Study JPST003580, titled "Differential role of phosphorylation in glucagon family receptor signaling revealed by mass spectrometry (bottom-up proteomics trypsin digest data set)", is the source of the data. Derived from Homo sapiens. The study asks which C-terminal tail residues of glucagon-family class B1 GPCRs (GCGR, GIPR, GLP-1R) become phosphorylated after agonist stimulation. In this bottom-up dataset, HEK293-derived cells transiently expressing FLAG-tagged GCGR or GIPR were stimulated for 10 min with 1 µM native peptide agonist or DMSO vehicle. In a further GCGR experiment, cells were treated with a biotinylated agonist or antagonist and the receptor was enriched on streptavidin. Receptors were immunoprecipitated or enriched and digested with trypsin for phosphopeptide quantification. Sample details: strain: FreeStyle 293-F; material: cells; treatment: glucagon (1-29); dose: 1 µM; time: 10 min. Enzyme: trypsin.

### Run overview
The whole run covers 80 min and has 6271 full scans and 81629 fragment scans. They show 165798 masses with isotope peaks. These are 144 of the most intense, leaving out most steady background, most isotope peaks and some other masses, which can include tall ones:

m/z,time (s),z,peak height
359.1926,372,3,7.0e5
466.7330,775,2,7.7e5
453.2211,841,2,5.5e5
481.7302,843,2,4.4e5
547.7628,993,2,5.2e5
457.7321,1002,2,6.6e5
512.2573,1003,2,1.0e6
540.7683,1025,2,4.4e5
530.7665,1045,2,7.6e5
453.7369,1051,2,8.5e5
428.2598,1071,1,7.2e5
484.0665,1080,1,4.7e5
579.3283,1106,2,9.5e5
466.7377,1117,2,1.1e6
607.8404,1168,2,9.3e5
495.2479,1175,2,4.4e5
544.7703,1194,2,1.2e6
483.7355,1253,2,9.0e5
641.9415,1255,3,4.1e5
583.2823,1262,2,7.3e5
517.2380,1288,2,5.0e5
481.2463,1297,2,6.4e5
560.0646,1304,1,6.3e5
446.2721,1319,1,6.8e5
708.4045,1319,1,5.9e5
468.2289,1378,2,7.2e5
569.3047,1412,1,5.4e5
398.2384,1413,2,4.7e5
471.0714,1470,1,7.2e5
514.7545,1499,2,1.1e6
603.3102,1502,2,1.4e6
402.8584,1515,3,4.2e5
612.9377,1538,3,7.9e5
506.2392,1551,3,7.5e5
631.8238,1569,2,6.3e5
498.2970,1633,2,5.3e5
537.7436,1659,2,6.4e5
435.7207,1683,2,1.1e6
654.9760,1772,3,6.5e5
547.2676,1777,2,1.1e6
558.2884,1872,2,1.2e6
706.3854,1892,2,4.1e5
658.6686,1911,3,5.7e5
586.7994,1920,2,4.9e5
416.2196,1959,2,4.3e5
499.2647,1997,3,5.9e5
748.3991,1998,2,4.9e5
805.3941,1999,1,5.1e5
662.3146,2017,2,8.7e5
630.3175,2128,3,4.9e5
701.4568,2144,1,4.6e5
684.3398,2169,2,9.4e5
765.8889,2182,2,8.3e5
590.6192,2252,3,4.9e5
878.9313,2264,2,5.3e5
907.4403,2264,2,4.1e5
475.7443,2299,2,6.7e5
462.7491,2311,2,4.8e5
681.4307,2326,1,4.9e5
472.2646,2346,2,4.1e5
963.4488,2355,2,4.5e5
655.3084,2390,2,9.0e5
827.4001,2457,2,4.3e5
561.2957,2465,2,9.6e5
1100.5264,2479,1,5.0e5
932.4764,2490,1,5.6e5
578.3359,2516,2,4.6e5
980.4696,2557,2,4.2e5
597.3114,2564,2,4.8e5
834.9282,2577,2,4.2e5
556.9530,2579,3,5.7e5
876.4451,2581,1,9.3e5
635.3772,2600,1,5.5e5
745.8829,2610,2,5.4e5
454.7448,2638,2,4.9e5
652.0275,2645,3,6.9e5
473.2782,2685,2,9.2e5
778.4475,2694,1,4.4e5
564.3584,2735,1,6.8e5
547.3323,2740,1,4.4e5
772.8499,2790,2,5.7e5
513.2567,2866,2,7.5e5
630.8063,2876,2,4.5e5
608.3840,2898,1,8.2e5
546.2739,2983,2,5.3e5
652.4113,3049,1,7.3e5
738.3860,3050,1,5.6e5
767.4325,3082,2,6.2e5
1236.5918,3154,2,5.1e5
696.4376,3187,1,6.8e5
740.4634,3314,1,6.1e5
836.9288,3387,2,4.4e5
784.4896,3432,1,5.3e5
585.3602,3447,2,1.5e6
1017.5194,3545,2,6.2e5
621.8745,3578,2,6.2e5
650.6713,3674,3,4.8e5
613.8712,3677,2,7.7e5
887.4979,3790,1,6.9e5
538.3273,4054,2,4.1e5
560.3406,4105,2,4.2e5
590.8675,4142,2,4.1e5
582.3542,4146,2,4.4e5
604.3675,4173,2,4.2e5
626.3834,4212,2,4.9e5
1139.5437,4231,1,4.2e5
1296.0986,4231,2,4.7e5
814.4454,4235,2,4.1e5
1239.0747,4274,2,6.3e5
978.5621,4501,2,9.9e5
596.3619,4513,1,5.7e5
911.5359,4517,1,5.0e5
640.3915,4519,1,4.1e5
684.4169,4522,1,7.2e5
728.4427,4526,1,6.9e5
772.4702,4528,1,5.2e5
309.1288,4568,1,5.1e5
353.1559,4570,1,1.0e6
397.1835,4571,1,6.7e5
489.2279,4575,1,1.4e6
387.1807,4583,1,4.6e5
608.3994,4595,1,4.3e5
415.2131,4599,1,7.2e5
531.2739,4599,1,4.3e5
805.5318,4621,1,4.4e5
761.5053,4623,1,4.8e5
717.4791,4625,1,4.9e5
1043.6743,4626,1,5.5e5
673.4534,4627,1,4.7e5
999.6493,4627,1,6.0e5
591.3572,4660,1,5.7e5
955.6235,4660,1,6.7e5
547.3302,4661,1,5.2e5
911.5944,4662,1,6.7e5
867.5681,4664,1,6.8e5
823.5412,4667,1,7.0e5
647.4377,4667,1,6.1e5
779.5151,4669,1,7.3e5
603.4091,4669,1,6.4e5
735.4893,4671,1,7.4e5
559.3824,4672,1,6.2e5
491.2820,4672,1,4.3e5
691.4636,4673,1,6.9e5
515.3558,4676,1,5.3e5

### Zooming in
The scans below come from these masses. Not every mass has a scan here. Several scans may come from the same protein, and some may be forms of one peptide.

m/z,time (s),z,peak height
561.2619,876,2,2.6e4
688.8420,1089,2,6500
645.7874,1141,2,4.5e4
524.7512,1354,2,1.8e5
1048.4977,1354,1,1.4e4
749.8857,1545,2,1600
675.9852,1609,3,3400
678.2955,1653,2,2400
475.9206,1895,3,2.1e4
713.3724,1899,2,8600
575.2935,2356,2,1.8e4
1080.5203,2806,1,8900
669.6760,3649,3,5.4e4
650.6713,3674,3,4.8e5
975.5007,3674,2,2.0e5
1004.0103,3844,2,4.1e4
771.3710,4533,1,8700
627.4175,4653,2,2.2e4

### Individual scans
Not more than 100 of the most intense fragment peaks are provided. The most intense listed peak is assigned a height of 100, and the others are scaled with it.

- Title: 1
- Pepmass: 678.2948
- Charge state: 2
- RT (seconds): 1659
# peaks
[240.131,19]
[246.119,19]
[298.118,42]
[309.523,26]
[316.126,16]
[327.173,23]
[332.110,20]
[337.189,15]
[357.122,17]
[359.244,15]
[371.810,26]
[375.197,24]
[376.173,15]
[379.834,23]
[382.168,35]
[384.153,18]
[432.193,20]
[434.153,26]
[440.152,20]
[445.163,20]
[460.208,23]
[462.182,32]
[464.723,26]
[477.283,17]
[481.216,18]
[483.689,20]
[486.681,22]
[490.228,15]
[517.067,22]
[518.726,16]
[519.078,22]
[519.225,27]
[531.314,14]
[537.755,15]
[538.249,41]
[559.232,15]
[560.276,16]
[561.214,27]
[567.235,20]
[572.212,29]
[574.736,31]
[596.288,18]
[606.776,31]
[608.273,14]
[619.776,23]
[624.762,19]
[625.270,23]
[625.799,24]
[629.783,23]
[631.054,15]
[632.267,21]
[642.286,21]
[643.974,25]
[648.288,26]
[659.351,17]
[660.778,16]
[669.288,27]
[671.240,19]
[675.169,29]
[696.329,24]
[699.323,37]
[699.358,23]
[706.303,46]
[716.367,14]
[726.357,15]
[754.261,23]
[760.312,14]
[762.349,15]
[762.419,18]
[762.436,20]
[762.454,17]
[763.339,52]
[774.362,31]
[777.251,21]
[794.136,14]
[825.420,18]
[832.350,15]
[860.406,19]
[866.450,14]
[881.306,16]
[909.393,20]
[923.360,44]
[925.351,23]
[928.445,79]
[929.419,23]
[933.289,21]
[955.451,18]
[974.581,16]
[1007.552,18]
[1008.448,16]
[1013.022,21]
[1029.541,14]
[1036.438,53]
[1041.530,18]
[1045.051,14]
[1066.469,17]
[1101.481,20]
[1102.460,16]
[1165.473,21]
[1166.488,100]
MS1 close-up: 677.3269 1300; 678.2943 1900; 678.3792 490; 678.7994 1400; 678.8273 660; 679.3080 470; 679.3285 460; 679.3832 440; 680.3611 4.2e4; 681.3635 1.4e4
Labelled peaks: -
Possible sequences: unknown

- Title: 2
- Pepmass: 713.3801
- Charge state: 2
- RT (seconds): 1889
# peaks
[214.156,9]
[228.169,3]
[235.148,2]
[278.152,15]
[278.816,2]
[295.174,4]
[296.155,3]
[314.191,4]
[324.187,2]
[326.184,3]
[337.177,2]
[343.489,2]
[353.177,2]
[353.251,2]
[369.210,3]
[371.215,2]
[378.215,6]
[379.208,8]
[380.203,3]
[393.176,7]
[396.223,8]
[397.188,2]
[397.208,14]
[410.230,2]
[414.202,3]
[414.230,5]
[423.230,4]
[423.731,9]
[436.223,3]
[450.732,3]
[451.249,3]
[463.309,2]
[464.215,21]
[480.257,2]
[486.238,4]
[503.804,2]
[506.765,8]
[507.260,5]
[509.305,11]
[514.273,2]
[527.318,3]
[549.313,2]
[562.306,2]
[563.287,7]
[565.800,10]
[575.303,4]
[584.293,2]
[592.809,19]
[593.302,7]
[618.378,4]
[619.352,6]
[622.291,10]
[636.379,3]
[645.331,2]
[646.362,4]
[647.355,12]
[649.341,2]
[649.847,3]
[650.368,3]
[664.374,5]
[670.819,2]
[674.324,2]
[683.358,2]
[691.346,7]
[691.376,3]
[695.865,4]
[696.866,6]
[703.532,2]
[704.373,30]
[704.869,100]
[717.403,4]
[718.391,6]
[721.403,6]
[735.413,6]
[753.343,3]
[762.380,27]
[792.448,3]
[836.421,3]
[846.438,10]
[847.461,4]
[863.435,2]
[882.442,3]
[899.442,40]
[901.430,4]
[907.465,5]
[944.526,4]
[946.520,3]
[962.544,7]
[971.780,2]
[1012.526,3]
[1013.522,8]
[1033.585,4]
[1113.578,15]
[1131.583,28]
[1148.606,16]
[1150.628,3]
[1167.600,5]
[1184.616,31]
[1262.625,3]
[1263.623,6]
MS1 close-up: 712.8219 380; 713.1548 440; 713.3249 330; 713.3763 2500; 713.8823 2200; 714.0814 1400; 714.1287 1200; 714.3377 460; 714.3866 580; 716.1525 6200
Labelled peaks: 278.152 is y2 +MK, 393.176 is y3 +D, 464.215 is y4 +A, 563.287 is y5 +V, 691.346 is y6 +Q, 762.380 is y7 +A, 899.442 is y8 +H, 1012.526 is y9 +L, 506.765 is y9^2, 1113.578 is y10 +T, 1184.616 is y11 +A, 592.809 is y11^2, 649.341 is y12^2 +I, 414.230 is b4, 527.318 is b5 +L, 664.374 is b6 +H, 735.413 is b7 +A, 962.544 is b9 +QV, 1033.585 is b10 +A, 1148.606 is b11 +D, 674.324 is y6-NH3, 337.177 is y6-H2O^2, 1167.600 is y11-NH3, 584.293 is y11-NH3^2, 295.174 is b3-H2O, 296.155 is b3-NH3, 396.223 is b4-H2O, 397.208 is b4-NH3, 509.305 is b5-H2O, 646.362 is b6-H2O, 647.355 is b6-NH3, 717.403 is b7-H2O, 718.391 is b7-NH3, 846.438 is b8-NH3, 423.230 is b8-H2O^2, 423.731 is b8-NH3^2, 944.526 is b9-H2O, 1131.583 is b11-NH3, 565.800 is b11-H2O^2, 1262.625 is b12-NH3, 214.156 is a2, 636.379 is a6, 704.373 is p-H2O^2, 704.869 is p-NH3^2, 414.202 is int(QVAD), 649.847 is y12^2+i
Possible sequences:
1. QIATLHAQVADMK (0.99)
Source protein: Myosin-9 (MYH9, P35579)

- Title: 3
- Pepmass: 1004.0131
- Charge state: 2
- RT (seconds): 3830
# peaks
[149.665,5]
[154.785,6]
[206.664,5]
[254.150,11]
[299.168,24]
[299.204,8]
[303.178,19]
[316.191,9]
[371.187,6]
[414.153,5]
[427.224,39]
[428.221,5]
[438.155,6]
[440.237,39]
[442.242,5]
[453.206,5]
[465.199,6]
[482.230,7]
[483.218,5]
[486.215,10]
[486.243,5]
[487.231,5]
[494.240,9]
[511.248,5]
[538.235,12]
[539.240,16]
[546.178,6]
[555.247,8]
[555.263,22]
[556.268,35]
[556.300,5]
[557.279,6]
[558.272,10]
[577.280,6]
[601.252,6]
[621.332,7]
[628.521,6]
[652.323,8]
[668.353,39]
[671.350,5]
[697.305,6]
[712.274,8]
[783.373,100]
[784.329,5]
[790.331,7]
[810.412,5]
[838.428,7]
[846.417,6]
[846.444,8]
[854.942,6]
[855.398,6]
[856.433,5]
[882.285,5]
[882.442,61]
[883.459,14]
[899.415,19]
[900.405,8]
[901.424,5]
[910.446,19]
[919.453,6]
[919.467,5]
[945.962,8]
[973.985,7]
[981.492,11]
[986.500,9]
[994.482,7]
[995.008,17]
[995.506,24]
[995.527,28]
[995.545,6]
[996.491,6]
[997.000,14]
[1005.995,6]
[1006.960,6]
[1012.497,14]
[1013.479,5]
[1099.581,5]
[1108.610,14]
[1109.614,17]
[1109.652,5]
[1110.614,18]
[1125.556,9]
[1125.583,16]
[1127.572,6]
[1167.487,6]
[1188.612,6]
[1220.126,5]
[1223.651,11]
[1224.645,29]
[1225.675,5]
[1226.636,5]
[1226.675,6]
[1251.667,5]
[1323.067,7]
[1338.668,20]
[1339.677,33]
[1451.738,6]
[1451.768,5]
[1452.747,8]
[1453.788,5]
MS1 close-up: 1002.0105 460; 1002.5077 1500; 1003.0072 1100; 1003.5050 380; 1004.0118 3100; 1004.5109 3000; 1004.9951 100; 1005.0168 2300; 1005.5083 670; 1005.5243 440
Labelled peaks: 303.178 is y2 +QR, 440.237 is y3 +H, 555.263 is y4 +D, 668.353 is y5 +L, 783.373 is y6 +D, 882.442 is y7 +V, 995.527 is y8 +L, 1108.610 is y9 +L, 1223.651 is y10 +D, 1338.668 is y11 +D, 1451.738 is y12 +L, 854.942 is y14^2 +QE, 299.168 is b2 +(cam)-LQ, 427.224 is b3 +Q, 556.268 is b4 +E, 899.415 is b7 +LDD, 1012.497 is b8 +L, 1125.583 is b9 +L, 1224.645 is b10 +V, 1339.677 is b11 +D, 1452.747 is b12 +L, 538.235 is y4-NH3, 846.417 is y14-NH3^2, 910.446 is y15-NH3^2, 539.240 is b4-NH3, 652.323 is b5-NH3, 994.482 is b8-H2O, 995.008 is p-H2O^2, 995.506 is p-NH3^2, 1109.614 is y9+i, 1110.614 is y9+2i
Possible sequences:
1. (cam)-LQQELDDLLVDLDHQR (0.70)
Source protein: Myosin-9 (MYH9, P35579), if the peptide is right

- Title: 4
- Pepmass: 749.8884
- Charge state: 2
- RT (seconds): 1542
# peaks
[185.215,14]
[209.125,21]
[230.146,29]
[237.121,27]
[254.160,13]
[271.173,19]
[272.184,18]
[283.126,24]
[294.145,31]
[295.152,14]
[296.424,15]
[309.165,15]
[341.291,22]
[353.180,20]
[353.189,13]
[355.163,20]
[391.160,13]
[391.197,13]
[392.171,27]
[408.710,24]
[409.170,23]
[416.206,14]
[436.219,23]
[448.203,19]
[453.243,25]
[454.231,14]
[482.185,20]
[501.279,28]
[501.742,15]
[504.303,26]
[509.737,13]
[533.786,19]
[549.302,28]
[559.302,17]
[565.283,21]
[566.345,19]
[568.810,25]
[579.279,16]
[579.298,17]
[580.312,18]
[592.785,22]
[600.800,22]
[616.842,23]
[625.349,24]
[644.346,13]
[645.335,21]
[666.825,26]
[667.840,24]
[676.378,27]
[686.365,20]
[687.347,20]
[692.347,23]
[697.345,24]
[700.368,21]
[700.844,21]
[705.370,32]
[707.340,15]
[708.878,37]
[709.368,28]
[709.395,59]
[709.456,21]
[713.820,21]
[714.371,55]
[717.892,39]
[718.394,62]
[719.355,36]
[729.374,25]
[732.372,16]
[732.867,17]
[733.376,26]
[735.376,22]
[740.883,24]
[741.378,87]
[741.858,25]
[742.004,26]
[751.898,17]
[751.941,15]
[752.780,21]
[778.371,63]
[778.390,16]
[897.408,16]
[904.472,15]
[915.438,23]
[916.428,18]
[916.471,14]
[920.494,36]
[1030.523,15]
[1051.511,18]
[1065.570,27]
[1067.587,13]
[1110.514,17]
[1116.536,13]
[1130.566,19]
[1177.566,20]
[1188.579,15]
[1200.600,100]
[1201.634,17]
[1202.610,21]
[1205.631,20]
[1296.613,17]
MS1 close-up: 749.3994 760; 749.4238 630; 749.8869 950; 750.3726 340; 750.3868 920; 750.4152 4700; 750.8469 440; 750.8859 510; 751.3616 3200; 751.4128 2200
Labelled peaks: 294.145 is y2 +M(ox)K, 409.170 is y3 +D, 579.279 is y5 +VA, 707.340 is y6 +Q, 778.371 is y7 +A, 915.438 is y8 +H, 565.283 is y10^2 +TL, 1200.600 is y11 +A, 600.800 is y11^2, 920.494 is b8, 1205.631 is b11 +VAD, 391.160 is y3-H2O, 714.371 is y7-CH4SO, 897.408 is y8-H2O, 1065.570 is y10-CH4SO, 353.180 is b3-NH3, 453.243 is b4-H2O, 454.231 is b4-NH3, 501.279 is b9-H2O^2, 1188.579 is b11-NH3, 667.840 is b12-H2O^2, 271.173 is a2, 740.883 is p-H2O^2, 741.378 is p-NH3^2
Possible sequences:
1. (cam)-QIATLHAQVADM(ox)K (0.60)
Source protein: Myosin-9 (MYH9, P35579), if the peptide is right

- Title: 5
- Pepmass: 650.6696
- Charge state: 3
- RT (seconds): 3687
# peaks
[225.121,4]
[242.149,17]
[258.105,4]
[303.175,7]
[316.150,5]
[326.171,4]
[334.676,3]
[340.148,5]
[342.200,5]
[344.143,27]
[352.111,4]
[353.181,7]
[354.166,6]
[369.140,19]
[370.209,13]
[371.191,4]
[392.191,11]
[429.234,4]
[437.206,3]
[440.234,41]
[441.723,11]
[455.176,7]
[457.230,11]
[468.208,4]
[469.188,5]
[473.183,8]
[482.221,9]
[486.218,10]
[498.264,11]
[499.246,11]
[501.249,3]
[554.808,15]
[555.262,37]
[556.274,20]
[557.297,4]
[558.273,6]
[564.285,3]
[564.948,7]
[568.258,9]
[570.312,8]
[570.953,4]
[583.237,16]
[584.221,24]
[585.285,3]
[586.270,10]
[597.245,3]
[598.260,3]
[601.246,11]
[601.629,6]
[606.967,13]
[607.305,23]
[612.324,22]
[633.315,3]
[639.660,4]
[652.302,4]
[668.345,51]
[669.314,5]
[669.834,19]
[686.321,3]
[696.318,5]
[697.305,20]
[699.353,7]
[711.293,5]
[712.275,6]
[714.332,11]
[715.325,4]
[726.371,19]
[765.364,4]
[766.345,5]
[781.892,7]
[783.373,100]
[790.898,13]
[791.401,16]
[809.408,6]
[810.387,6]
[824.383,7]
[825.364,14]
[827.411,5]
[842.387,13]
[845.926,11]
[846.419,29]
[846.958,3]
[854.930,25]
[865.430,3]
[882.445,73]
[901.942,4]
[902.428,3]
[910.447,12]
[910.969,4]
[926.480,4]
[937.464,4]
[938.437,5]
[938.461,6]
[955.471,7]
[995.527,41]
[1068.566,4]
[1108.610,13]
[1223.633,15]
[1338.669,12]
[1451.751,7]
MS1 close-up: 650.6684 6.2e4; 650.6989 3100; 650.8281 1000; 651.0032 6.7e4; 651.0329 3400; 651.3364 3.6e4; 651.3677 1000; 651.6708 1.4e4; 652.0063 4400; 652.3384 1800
Labelled peaks: 303.175 is y2 +QR, 440.234 is y3 +H, 555.262 is y4 +D, 668.345 is y5 +L, 334.676 is y5^2, 783.373 is y6 +D, 392.191 is y6^2, 882.445 is y7 +V, 441.723 is y7^2, 995.527 is y8 +L, 498.264 is y8^2, 1108.610 is y9 +L, 554.808 is y9^2, 1223.633 is y10 +D, 1338.669 is y11 +D, 669.834 is y11^2, 1451.751 is y12 +L, 726.371 is y12^2, 790.898 is y13^2 +E, 854.930 is y14^2 +Q, 242.149 is b2 +LQ, 370.209 is b3 +Q, 499.246 is b4 +E, 612.324 is b5 +L, 842.387 is b7 +DD, 955.471 is b8 +L, 1068.566 is b9 +L, 765.364 is y6-H2O, 766.345 is y6-NH3, 781.892 is y13-H2O^2, 845.926 is y14-H2O^2, 846.419 is y14-NH3^2, 910.447 is y15-NH3^2, 225.121 is b2-NH3, 353.181 is b3-NH3, 482.221 is b4-NH3, 824.383 is b7-H2O, 825.364 is b7-NH3, 937.464 is b8-H2O, 938.437 is b8-NH3, 342.200 is int(DLL), 344.143 is int(LDD), 371.191 is int(QEL), 457.230 is int(LDDL), 473.183 is int(ELDD), 486.218 is int(QELD), 791.401 is y13^2+i
Possible sequences:
1. LQQELDDLLVDLDHQR (0.99)
Source protein: Myosin-9 (MYH9, P35579)

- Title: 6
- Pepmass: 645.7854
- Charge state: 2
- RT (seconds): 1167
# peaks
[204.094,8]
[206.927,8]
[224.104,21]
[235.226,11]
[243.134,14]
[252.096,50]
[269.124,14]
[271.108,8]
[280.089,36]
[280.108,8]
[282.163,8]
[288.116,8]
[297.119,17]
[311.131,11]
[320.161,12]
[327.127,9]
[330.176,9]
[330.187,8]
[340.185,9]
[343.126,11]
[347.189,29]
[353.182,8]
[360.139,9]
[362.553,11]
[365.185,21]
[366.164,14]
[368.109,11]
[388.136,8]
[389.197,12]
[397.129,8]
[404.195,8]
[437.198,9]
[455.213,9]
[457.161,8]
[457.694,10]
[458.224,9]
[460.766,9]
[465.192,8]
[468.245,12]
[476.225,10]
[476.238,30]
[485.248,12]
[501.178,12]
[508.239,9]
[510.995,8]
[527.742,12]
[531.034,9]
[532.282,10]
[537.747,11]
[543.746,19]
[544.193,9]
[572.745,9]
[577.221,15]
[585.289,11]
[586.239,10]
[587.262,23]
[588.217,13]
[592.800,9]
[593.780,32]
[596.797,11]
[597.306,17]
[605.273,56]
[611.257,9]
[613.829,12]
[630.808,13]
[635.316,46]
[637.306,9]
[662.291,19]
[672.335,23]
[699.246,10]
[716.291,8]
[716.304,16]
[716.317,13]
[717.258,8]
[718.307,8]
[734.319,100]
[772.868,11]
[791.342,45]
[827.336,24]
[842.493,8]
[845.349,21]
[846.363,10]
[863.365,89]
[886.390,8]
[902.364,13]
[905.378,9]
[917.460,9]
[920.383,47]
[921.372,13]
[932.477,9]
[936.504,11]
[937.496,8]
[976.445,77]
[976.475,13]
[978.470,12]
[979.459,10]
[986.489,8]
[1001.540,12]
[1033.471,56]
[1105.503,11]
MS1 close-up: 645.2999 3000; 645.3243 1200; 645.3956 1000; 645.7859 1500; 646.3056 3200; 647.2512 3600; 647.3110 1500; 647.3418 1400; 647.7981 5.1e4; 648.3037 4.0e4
Labelled peaks: 347.189 is y3 +EAK, 476.238 is y4 +E, 605.273 is y5 +E, 734.319 is y6 +E, 863.365 is y7 +E, 976.445 is y8 +L, 458.224 is y4-H2O, 587.262 is y5-H2O, 716.304 is y6-H2O, 845.349 is y7-H2O, 543.746 is y9-H2O^2, 297.119 is b2-H2O, 388.136 is int(EEE)
Possible sequences:
1. (cam)-EQLEEEEEAK (0.70)
Source protein: Myosin-9 (MYH9, P35579), if the peptide is right

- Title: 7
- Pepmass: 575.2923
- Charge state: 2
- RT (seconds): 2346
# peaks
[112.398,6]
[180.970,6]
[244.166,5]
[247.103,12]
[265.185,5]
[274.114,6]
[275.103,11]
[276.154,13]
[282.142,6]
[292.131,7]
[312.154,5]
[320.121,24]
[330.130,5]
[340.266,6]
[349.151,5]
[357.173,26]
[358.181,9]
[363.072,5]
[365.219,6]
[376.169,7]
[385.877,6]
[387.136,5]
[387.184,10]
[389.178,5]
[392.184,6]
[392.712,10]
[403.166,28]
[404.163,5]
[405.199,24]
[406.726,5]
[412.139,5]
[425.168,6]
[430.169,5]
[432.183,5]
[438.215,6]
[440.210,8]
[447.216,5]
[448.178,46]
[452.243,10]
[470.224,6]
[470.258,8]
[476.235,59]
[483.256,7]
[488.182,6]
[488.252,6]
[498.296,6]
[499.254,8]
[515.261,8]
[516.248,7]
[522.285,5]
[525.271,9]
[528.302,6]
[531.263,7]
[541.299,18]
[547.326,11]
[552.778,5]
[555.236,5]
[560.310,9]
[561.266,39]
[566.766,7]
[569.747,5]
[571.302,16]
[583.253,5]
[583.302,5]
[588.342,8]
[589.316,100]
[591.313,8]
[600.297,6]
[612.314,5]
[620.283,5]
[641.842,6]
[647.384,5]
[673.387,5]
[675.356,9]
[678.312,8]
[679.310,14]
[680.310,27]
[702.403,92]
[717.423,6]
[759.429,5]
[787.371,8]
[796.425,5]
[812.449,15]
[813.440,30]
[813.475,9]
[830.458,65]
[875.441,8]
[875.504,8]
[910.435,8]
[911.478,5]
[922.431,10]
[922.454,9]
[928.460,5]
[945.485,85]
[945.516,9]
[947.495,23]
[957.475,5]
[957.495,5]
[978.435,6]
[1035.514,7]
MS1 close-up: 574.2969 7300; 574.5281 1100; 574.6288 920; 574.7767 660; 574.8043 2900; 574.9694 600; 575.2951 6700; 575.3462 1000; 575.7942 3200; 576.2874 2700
Labelled peaks: 276.154 is y2 +EK, 405.199 is y3 +E, 476.235 is y4 +A, 589.316 is y5 +L, 702.403 is y6 +L, 830.458 is y7 +Q, 945.485 is y8 +D, 320.121 is b2 +(cam)-FD, 448.178 is b3 +Q, 561.266 is b4 +L, 387.184 is y3-H2O, 571.302 is y5-H2O, 812.449 is y7-H2O, 813.440 is y7-NH3, 406.726 is y7-H2O^2, 928.460 is y8-NH3, 430.169 is b3-H2O, 292.131 is a2, 330.130 is int(AEE), 357.173 is int(DQL), 470.258 is int(DQLL)
Possible sequences:
1. (cam)-FDQLLAEEK (0.90)
Source protein: Myosin-9 (MYH9, P35579) (or a close relative)

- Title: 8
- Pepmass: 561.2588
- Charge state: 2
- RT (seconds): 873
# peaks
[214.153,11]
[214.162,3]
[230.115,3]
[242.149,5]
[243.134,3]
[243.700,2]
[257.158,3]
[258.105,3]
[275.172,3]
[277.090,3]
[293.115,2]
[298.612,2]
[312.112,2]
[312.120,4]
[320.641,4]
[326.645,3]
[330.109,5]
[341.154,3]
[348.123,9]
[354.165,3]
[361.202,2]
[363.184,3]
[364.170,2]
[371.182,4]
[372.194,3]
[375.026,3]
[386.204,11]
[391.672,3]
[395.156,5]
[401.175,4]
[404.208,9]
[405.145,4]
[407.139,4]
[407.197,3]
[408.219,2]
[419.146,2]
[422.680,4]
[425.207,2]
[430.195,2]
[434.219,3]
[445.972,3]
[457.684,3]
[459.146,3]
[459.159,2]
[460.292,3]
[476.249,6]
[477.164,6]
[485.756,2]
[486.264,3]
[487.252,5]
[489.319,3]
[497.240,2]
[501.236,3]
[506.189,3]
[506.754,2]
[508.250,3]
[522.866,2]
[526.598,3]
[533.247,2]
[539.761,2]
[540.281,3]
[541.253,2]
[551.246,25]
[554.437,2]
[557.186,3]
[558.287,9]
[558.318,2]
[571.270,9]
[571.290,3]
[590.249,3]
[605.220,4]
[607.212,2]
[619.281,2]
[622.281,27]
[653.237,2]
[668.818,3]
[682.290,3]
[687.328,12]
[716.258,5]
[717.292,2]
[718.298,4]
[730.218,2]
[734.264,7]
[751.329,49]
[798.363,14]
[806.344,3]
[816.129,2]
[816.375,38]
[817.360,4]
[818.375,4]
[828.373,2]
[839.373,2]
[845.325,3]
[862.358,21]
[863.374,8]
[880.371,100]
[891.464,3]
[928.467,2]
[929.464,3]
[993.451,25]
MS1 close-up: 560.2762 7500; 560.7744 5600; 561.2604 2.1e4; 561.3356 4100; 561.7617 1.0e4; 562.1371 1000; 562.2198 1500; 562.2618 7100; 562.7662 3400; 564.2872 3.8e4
Labelled peaks: 275.172 is y2 +QK, 404.208 is y3 +E, 551.246 is y4 +M(ox), 622.281 is y5 +A, 751.329 is y6 +E, 880.371 is y7 +E, 993.451 is y8 +L, 497.240 is y8^2, 242.149 is b2 +(cam)-AL, 571.270 is b5 +EEA, 718.298 is b6 +M(ox), 257.158 is y2-H2O, 386.204 is y3-H2O, 487.252 is y4-CH4SO, 533.247 is y4-H2O, 558.287 is y5-CH4SO, 687.328 is y6-CH4SO, 816.375 is y7-CH4SO, 862.358 is y7-H2O, 214.153 is a2, 243.134 is int(LE), 258.105 is int(EQ), 330.109 is int(EAM(ox)-H2O), 348.123 is int(EAM(ox)), 405.145 is int(M(ox)EQ), 477.164 is int(EEAM(ox))
Possible sequences:
1. (cam)-ALEEAM(ox)EQK (0.85)
Source protein: Myosin-9 (MYH9, P35579)

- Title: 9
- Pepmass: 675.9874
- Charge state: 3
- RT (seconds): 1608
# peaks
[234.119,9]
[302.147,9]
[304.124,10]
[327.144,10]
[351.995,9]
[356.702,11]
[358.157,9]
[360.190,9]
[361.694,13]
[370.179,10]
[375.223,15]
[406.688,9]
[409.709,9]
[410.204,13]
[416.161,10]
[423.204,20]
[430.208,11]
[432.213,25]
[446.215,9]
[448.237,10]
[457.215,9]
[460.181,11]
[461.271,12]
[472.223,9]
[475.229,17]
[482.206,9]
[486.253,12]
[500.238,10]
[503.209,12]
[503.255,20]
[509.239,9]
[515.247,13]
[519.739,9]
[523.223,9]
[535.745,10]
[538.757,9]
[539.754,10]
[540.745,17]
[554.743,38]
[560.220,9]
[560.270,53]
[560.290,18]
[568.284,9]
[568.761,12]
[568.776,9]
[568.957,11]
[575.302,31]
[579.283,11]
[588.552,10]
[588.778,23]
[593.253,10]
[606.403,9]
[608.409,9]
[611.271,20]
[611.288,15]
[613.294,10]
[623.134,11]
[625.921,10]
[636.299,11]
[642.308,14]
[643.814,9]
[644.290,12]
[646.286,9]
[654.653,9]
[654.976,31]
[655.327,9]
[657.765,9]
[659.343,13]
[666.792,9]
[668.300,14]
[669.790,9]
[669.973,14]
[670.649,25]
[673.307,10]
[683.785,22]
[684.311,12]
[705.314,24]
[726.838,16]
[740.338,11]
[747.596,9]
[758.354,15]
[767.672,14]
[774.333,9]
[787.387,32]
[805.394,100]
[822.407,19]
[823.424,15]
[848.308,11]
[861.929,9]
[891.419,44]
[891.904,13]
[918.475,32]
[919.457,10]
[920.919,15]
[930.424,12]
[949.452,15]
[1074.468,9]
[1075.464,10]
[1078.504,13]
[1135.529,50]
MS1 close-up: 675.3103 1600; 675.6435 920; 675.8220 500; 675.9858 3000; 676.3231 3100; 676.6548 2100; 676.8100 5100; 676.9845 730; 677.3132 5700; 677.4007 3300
Labelled peaks: 375.223 is y3 +EVK, 575.302 is y5 +AE, 805.394 is y7 +ET, 918.475 is y8 +L, 1078.504 is y9 +C(cam), 539.754 is y9^2, 1135.529 is y10 +G, 920.919 is y16^2, 705.314 is b5, 891.419 is b7 +SV, 446.215 is b7^2, 554.743 is b9^2 +GC(cam), 611.288 is b10^2 +L, 486.253 is y4-H2O, 787.387 is y7-H2O, 774.333 is b6-H2O, 930.424 is b8-H2O, 666.792 is b11-H2O^2, 654.653 is p-CH4SO^3, 669.973 is p-H2O^3, 430.208 is int(VGC(cam)L)
Possible sequences:
1. (cam)-KKM(ox)EDSVGC(cam)LETAEEVK (0.75)
2. K(cam)KM(ox)EDSVGC(cam)LETAEEVK (0.05)
Localization is not certain.
Source protein: Myosin-9 (MYH9, P35579), if the peptide is right

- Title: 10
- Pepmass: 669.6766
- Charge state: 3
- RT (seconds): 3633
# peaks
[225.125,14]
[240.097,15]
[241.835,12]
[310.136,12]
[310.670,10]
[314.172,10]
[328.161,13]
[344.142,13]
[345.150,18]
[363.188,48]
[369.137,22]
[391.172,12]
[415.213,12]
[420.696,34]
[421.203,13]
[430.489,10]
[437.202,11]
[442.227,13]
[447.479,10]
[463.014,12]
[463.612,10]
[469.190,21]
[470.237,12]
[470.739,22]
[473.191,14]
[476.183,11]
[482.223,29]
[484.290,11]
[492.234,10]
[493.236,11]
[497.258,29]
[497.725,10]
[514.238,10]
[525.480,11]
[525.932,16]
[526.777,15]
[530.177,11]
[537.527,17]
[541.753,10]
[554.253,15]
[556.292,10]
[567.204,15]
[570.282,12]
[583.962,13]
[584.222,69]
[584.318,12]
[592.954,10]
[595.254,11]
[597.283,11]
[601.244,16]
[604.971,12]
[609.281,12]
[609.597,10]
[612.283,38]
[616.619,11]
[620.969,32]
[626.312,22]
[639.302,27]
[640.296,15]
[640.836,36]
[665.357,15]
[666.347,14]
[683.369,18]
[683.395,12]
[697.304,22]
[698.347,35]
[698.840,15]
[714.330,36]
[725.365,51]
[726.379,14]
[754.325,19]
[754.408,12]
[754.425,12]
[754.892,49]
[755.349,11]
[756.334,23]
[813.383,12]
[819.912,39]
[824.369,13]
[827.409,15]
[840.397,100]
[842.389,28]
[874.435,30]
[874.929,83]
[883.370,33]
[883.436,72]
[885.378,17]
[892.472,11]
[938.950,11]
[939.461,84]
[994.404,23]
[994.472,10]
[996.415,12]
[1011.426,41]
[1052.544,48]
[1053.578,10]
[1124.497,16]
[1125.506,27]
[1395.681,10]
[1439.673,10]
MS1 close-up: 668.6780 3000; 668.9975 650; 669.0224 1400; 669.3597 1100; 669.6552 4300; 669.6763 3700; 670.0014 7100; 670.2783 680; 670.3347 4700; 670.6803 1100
Relative to scan 5, this peptide measures about 57.02 Da heavier. Shared peaks include scan 5's b7. Shifted by that mass, divided by the ion's charge: scan 5's y3 to 497.258, y4 to 612.283, y5 to 725.365, y5^2 to 363.188, y6 to 840.397.
Labelled peaks: 497.258 is y3 +H(cam)QR, 612.283 is y4 +D, 725.365 is y5 +L, 363.188 is y5^2, 840.397 is y6 +D, 420.696 is y6^2, 939.461 is y7 +V, 470.237 is y7^2, 1052.544 is y8 +L, 526.777 is y8^2, 640.836 is y10^2 +DL, 1395.681 is y11 +D, 698.347 is y11^2, 754.892 is y12^2 +L, 883.436 is y14^2 +QE, 842.389 is b7, 595.254 is y4-NH3, 874.435 is y14-H2O^2, 874.929 is y14-NH3^2, 938.950 is y15-NH3^2, 225.125 is b2-NH3, 482.223 is b4-NH3, 824.369 is b7-H2O, 344.142 is int(LDD), 473.191 is int(ELDD)
Possible sequences:
1. LQQELDDLLVDLDH(cam)QR (0.70)
Source protein: Myosin-9 (MYH9, P35579), if the peptide is right

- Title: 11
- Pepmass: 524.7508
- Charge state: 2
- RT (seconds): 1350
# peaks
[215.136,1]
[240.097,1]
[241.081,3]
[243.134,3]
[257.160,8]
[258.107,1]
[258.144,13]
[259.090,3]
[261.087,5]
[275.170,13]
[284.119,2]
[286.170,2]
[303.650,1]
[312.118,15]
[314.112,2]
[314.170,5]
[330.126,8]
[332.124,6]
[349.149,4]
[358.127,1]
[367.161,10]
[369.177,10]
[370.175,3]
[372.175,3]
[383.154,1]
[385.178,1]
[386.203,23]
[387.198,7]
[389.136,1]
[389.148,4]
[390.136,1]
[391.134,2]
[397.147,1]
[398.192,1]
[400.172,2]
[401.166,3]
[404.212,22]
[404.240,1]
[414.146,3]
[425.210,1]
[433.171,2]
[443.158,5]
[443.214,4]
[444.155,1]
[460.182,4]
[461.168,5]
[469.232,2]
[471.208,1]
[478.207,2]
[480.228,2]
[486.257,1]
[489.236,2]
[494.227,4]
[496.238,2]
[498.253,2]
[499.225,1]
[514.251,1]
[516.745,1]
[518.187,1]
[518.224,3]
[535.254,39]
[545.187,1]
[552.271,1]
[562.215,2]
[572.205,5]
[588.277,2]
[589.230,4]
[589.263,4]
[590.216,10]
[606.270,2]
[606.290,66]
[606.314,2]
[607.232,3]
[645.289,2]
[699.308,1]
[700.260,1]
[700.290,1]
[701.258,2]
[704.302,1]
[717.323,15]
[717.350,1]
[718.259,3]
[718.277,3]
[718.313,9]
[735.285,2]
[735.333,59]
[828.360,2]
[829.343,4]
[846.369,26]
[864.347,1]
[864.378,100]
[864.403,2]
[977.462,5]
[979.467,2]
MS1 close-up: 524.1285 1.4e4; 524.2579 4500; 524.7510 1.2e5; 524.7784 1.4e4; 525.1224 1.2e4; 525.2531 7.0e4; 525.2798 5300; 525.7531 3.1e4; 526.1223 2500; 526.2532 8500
Compared with scan 8, this peptide measures about 73.02 Da lighter. Shared peaks include that scan's y2 and y3. Shifted by that mass: scan 8's b6 to 645.289.
Labelled peaks: 275.170 is y2 +QK, 404.212 is y3 +E, 535.254 is y4 +M, 606.290 is y5 +A, 303.650 is y5^2, 735.333 is y6 +E, 864.378 is y7 +E, 977.462 is y8 +L, 489.236 is y8^2, 314.170 is b3 +ALE, 443.214 is b4 +E, 514.251 is b5 +A, 645.289 is b6 +M, 257.160 is y2-H2O, 258.144 is y2-NH3, 386.203 is y3-H2O, 518.224 is y4-NH3, 588.277 is y5-H2O, 589.263 is y5-NH3, 717.323 is y6-H2O, 718.313 is y6-NH3, 846.369 is y7-H2O, 480.228 is y8-H2O^2, 496.238 is b5-H2O, 486.257 is a5, 240.097 is int(EQ-H2O), 241.081 is int(EE-H2O), 243.134 is int(LE), 258.107 is int(EQ), 259.090 is int(EE), 372.175 is int(LEE), 389.148 is int(MEQ), 460.182 is int(AMEQ), 461.168 is int(EEAM)
Possible sequences:
1. ALEEAMEQK (0.99)
Source protein: Myosin-9 (MYH9, P35579)

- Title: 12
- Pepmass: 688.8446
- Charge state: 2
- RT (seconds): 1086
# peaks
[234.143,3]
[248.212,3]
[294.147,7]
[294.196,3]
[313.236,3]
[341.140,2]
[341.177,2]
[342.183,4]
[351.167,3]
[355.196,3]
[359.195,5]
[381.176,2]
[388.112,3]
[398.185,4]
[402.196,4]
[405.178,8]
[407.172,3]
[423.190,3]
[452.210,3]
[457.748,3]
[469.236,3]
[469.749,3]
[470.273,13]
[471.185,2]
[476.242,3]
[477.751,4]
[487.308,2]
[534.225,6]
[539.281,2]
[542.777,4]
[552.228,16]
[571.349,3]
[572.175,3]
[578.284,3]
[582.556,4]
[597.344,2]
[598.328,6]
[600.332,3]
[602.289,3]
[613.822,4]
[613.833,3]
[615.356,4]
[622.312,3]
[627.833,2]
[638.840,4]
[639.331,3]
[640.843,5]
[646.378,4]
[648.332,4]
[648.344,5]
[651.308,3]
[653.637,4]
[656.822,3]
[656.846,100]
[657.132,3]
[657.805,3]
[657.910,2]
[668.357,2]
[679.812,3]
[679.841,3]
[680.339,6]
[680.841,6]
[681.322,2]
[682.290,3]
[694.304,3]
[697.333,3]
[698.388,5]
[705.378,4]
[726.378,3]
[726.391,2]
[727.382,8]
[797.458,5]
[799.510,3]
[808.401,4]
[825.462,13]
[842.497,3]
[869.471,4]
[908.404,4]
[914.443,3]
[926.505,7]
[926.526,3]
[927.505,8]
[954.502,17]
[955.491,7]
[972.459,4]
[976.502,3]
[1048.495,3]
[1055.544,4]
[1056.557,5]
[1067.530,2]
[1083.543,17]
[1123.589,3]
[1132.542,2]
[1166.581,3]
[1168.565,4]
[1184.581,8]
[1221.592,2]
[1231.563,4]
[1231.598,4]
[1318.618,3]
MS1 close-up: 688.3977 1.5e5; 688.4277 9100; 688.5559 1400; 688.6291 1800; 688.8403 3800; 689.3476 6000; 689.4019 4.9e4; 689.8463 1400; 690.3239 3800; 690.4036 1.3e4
Labelled peaks: 294.147 is y2 +M(ox)K, 423.190 is y3 +E, 552.228 is y4 +E, 651.308 is y5 +V, 470.273 is b4, 598.328 is b5 +Q, 726.391 is b6 +Q, 825.462 is b7 +V, 954.502 is b8 +E, 477.751 is b8^2, 1083.543 is b9 +E, 359.195 is y3-CH4SO, 405.178 is y3-H2O, 534.225 is y4-H2O, 381.176 is y6-H2O^2, 972.459 is y8-CH4SO, 602.289 is y10-NH3^2, 469.236 is b8-NH3^2, 1166.581 is b10-CH4SO, 313.236 is a3, 797.458 is a7, 926.505 is a8, 1055.544 is a9, 656.846 is p-CH4SO^2, 679.841 is p-H2O^2, 680.339 is p-NH3^2, 680.841 is p-NH3^2+i, 927.505 is a8+i
Possible sequences:
1. RALEQQVEEM(ox)K (0.99)
Source protein: Myosin-9 (MYH9, P35579)

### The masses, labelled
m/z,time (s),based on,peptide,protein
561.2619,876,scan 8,(cam)-ALEEAM(ox)EQK,MYH9
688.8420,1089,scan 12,RALEQQVEEM(ox)K,MYH9
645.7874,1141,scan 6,(cam)-EQLEEEEEAK (uncertain),"MYH9, if the peptide is right"
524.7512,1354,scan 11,ALEEAMEQK,MYH9
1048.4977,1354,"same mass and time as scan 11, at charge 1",ALEEAMEQK,MYH9
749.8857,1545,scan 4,(cam)-QIATLHAQVADM(ox)K (uncertain),"MYH9, if the peptide is right"
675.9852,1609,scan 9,(cam)-KKM(ox)EDSVGC(cam)LETAEEVK (uncertain),"MYH9, if the peptide is right"
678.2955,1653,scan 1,not assigned,-
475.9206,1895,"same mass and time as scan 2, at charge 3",QIATLHAQVADMK,MYH9
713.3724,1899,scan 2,QIATLHAQVADMK,MYH9
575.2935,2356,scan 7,(cam)-FDQLLAEEK,MYH9 (or a close relative)
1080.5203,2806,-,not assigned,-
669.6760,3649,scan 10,LQQELDDLLVDLDH(cam)QR (uncertain),"MYH9, if the peptide is right"
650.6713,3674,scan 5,LQQELDDLLVDLDHQR,MYH9
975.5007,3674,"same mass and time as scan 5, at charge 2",LQQELDDLLVDLDHQR,MYH9
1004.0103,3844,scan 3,(cam)-LQQELDDLLVDLDHQR (uncertain),"MYH9, if the peptide is right"
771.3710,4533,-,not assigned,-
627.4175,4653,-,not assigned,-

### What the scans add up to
- Scans 2, 5, 7, 8, 11 and 12: 5 peptides of Myosin-9 (MYH9, P35579). These scans cover residues 1358-1370, 1418-1433, 1446-1454, 1484-1492 and 1528-1538 of its 1960 residues. 1 of the peptides could also come from a close relative. Scans 3, 4, 6, 9 and 10 may belong here too.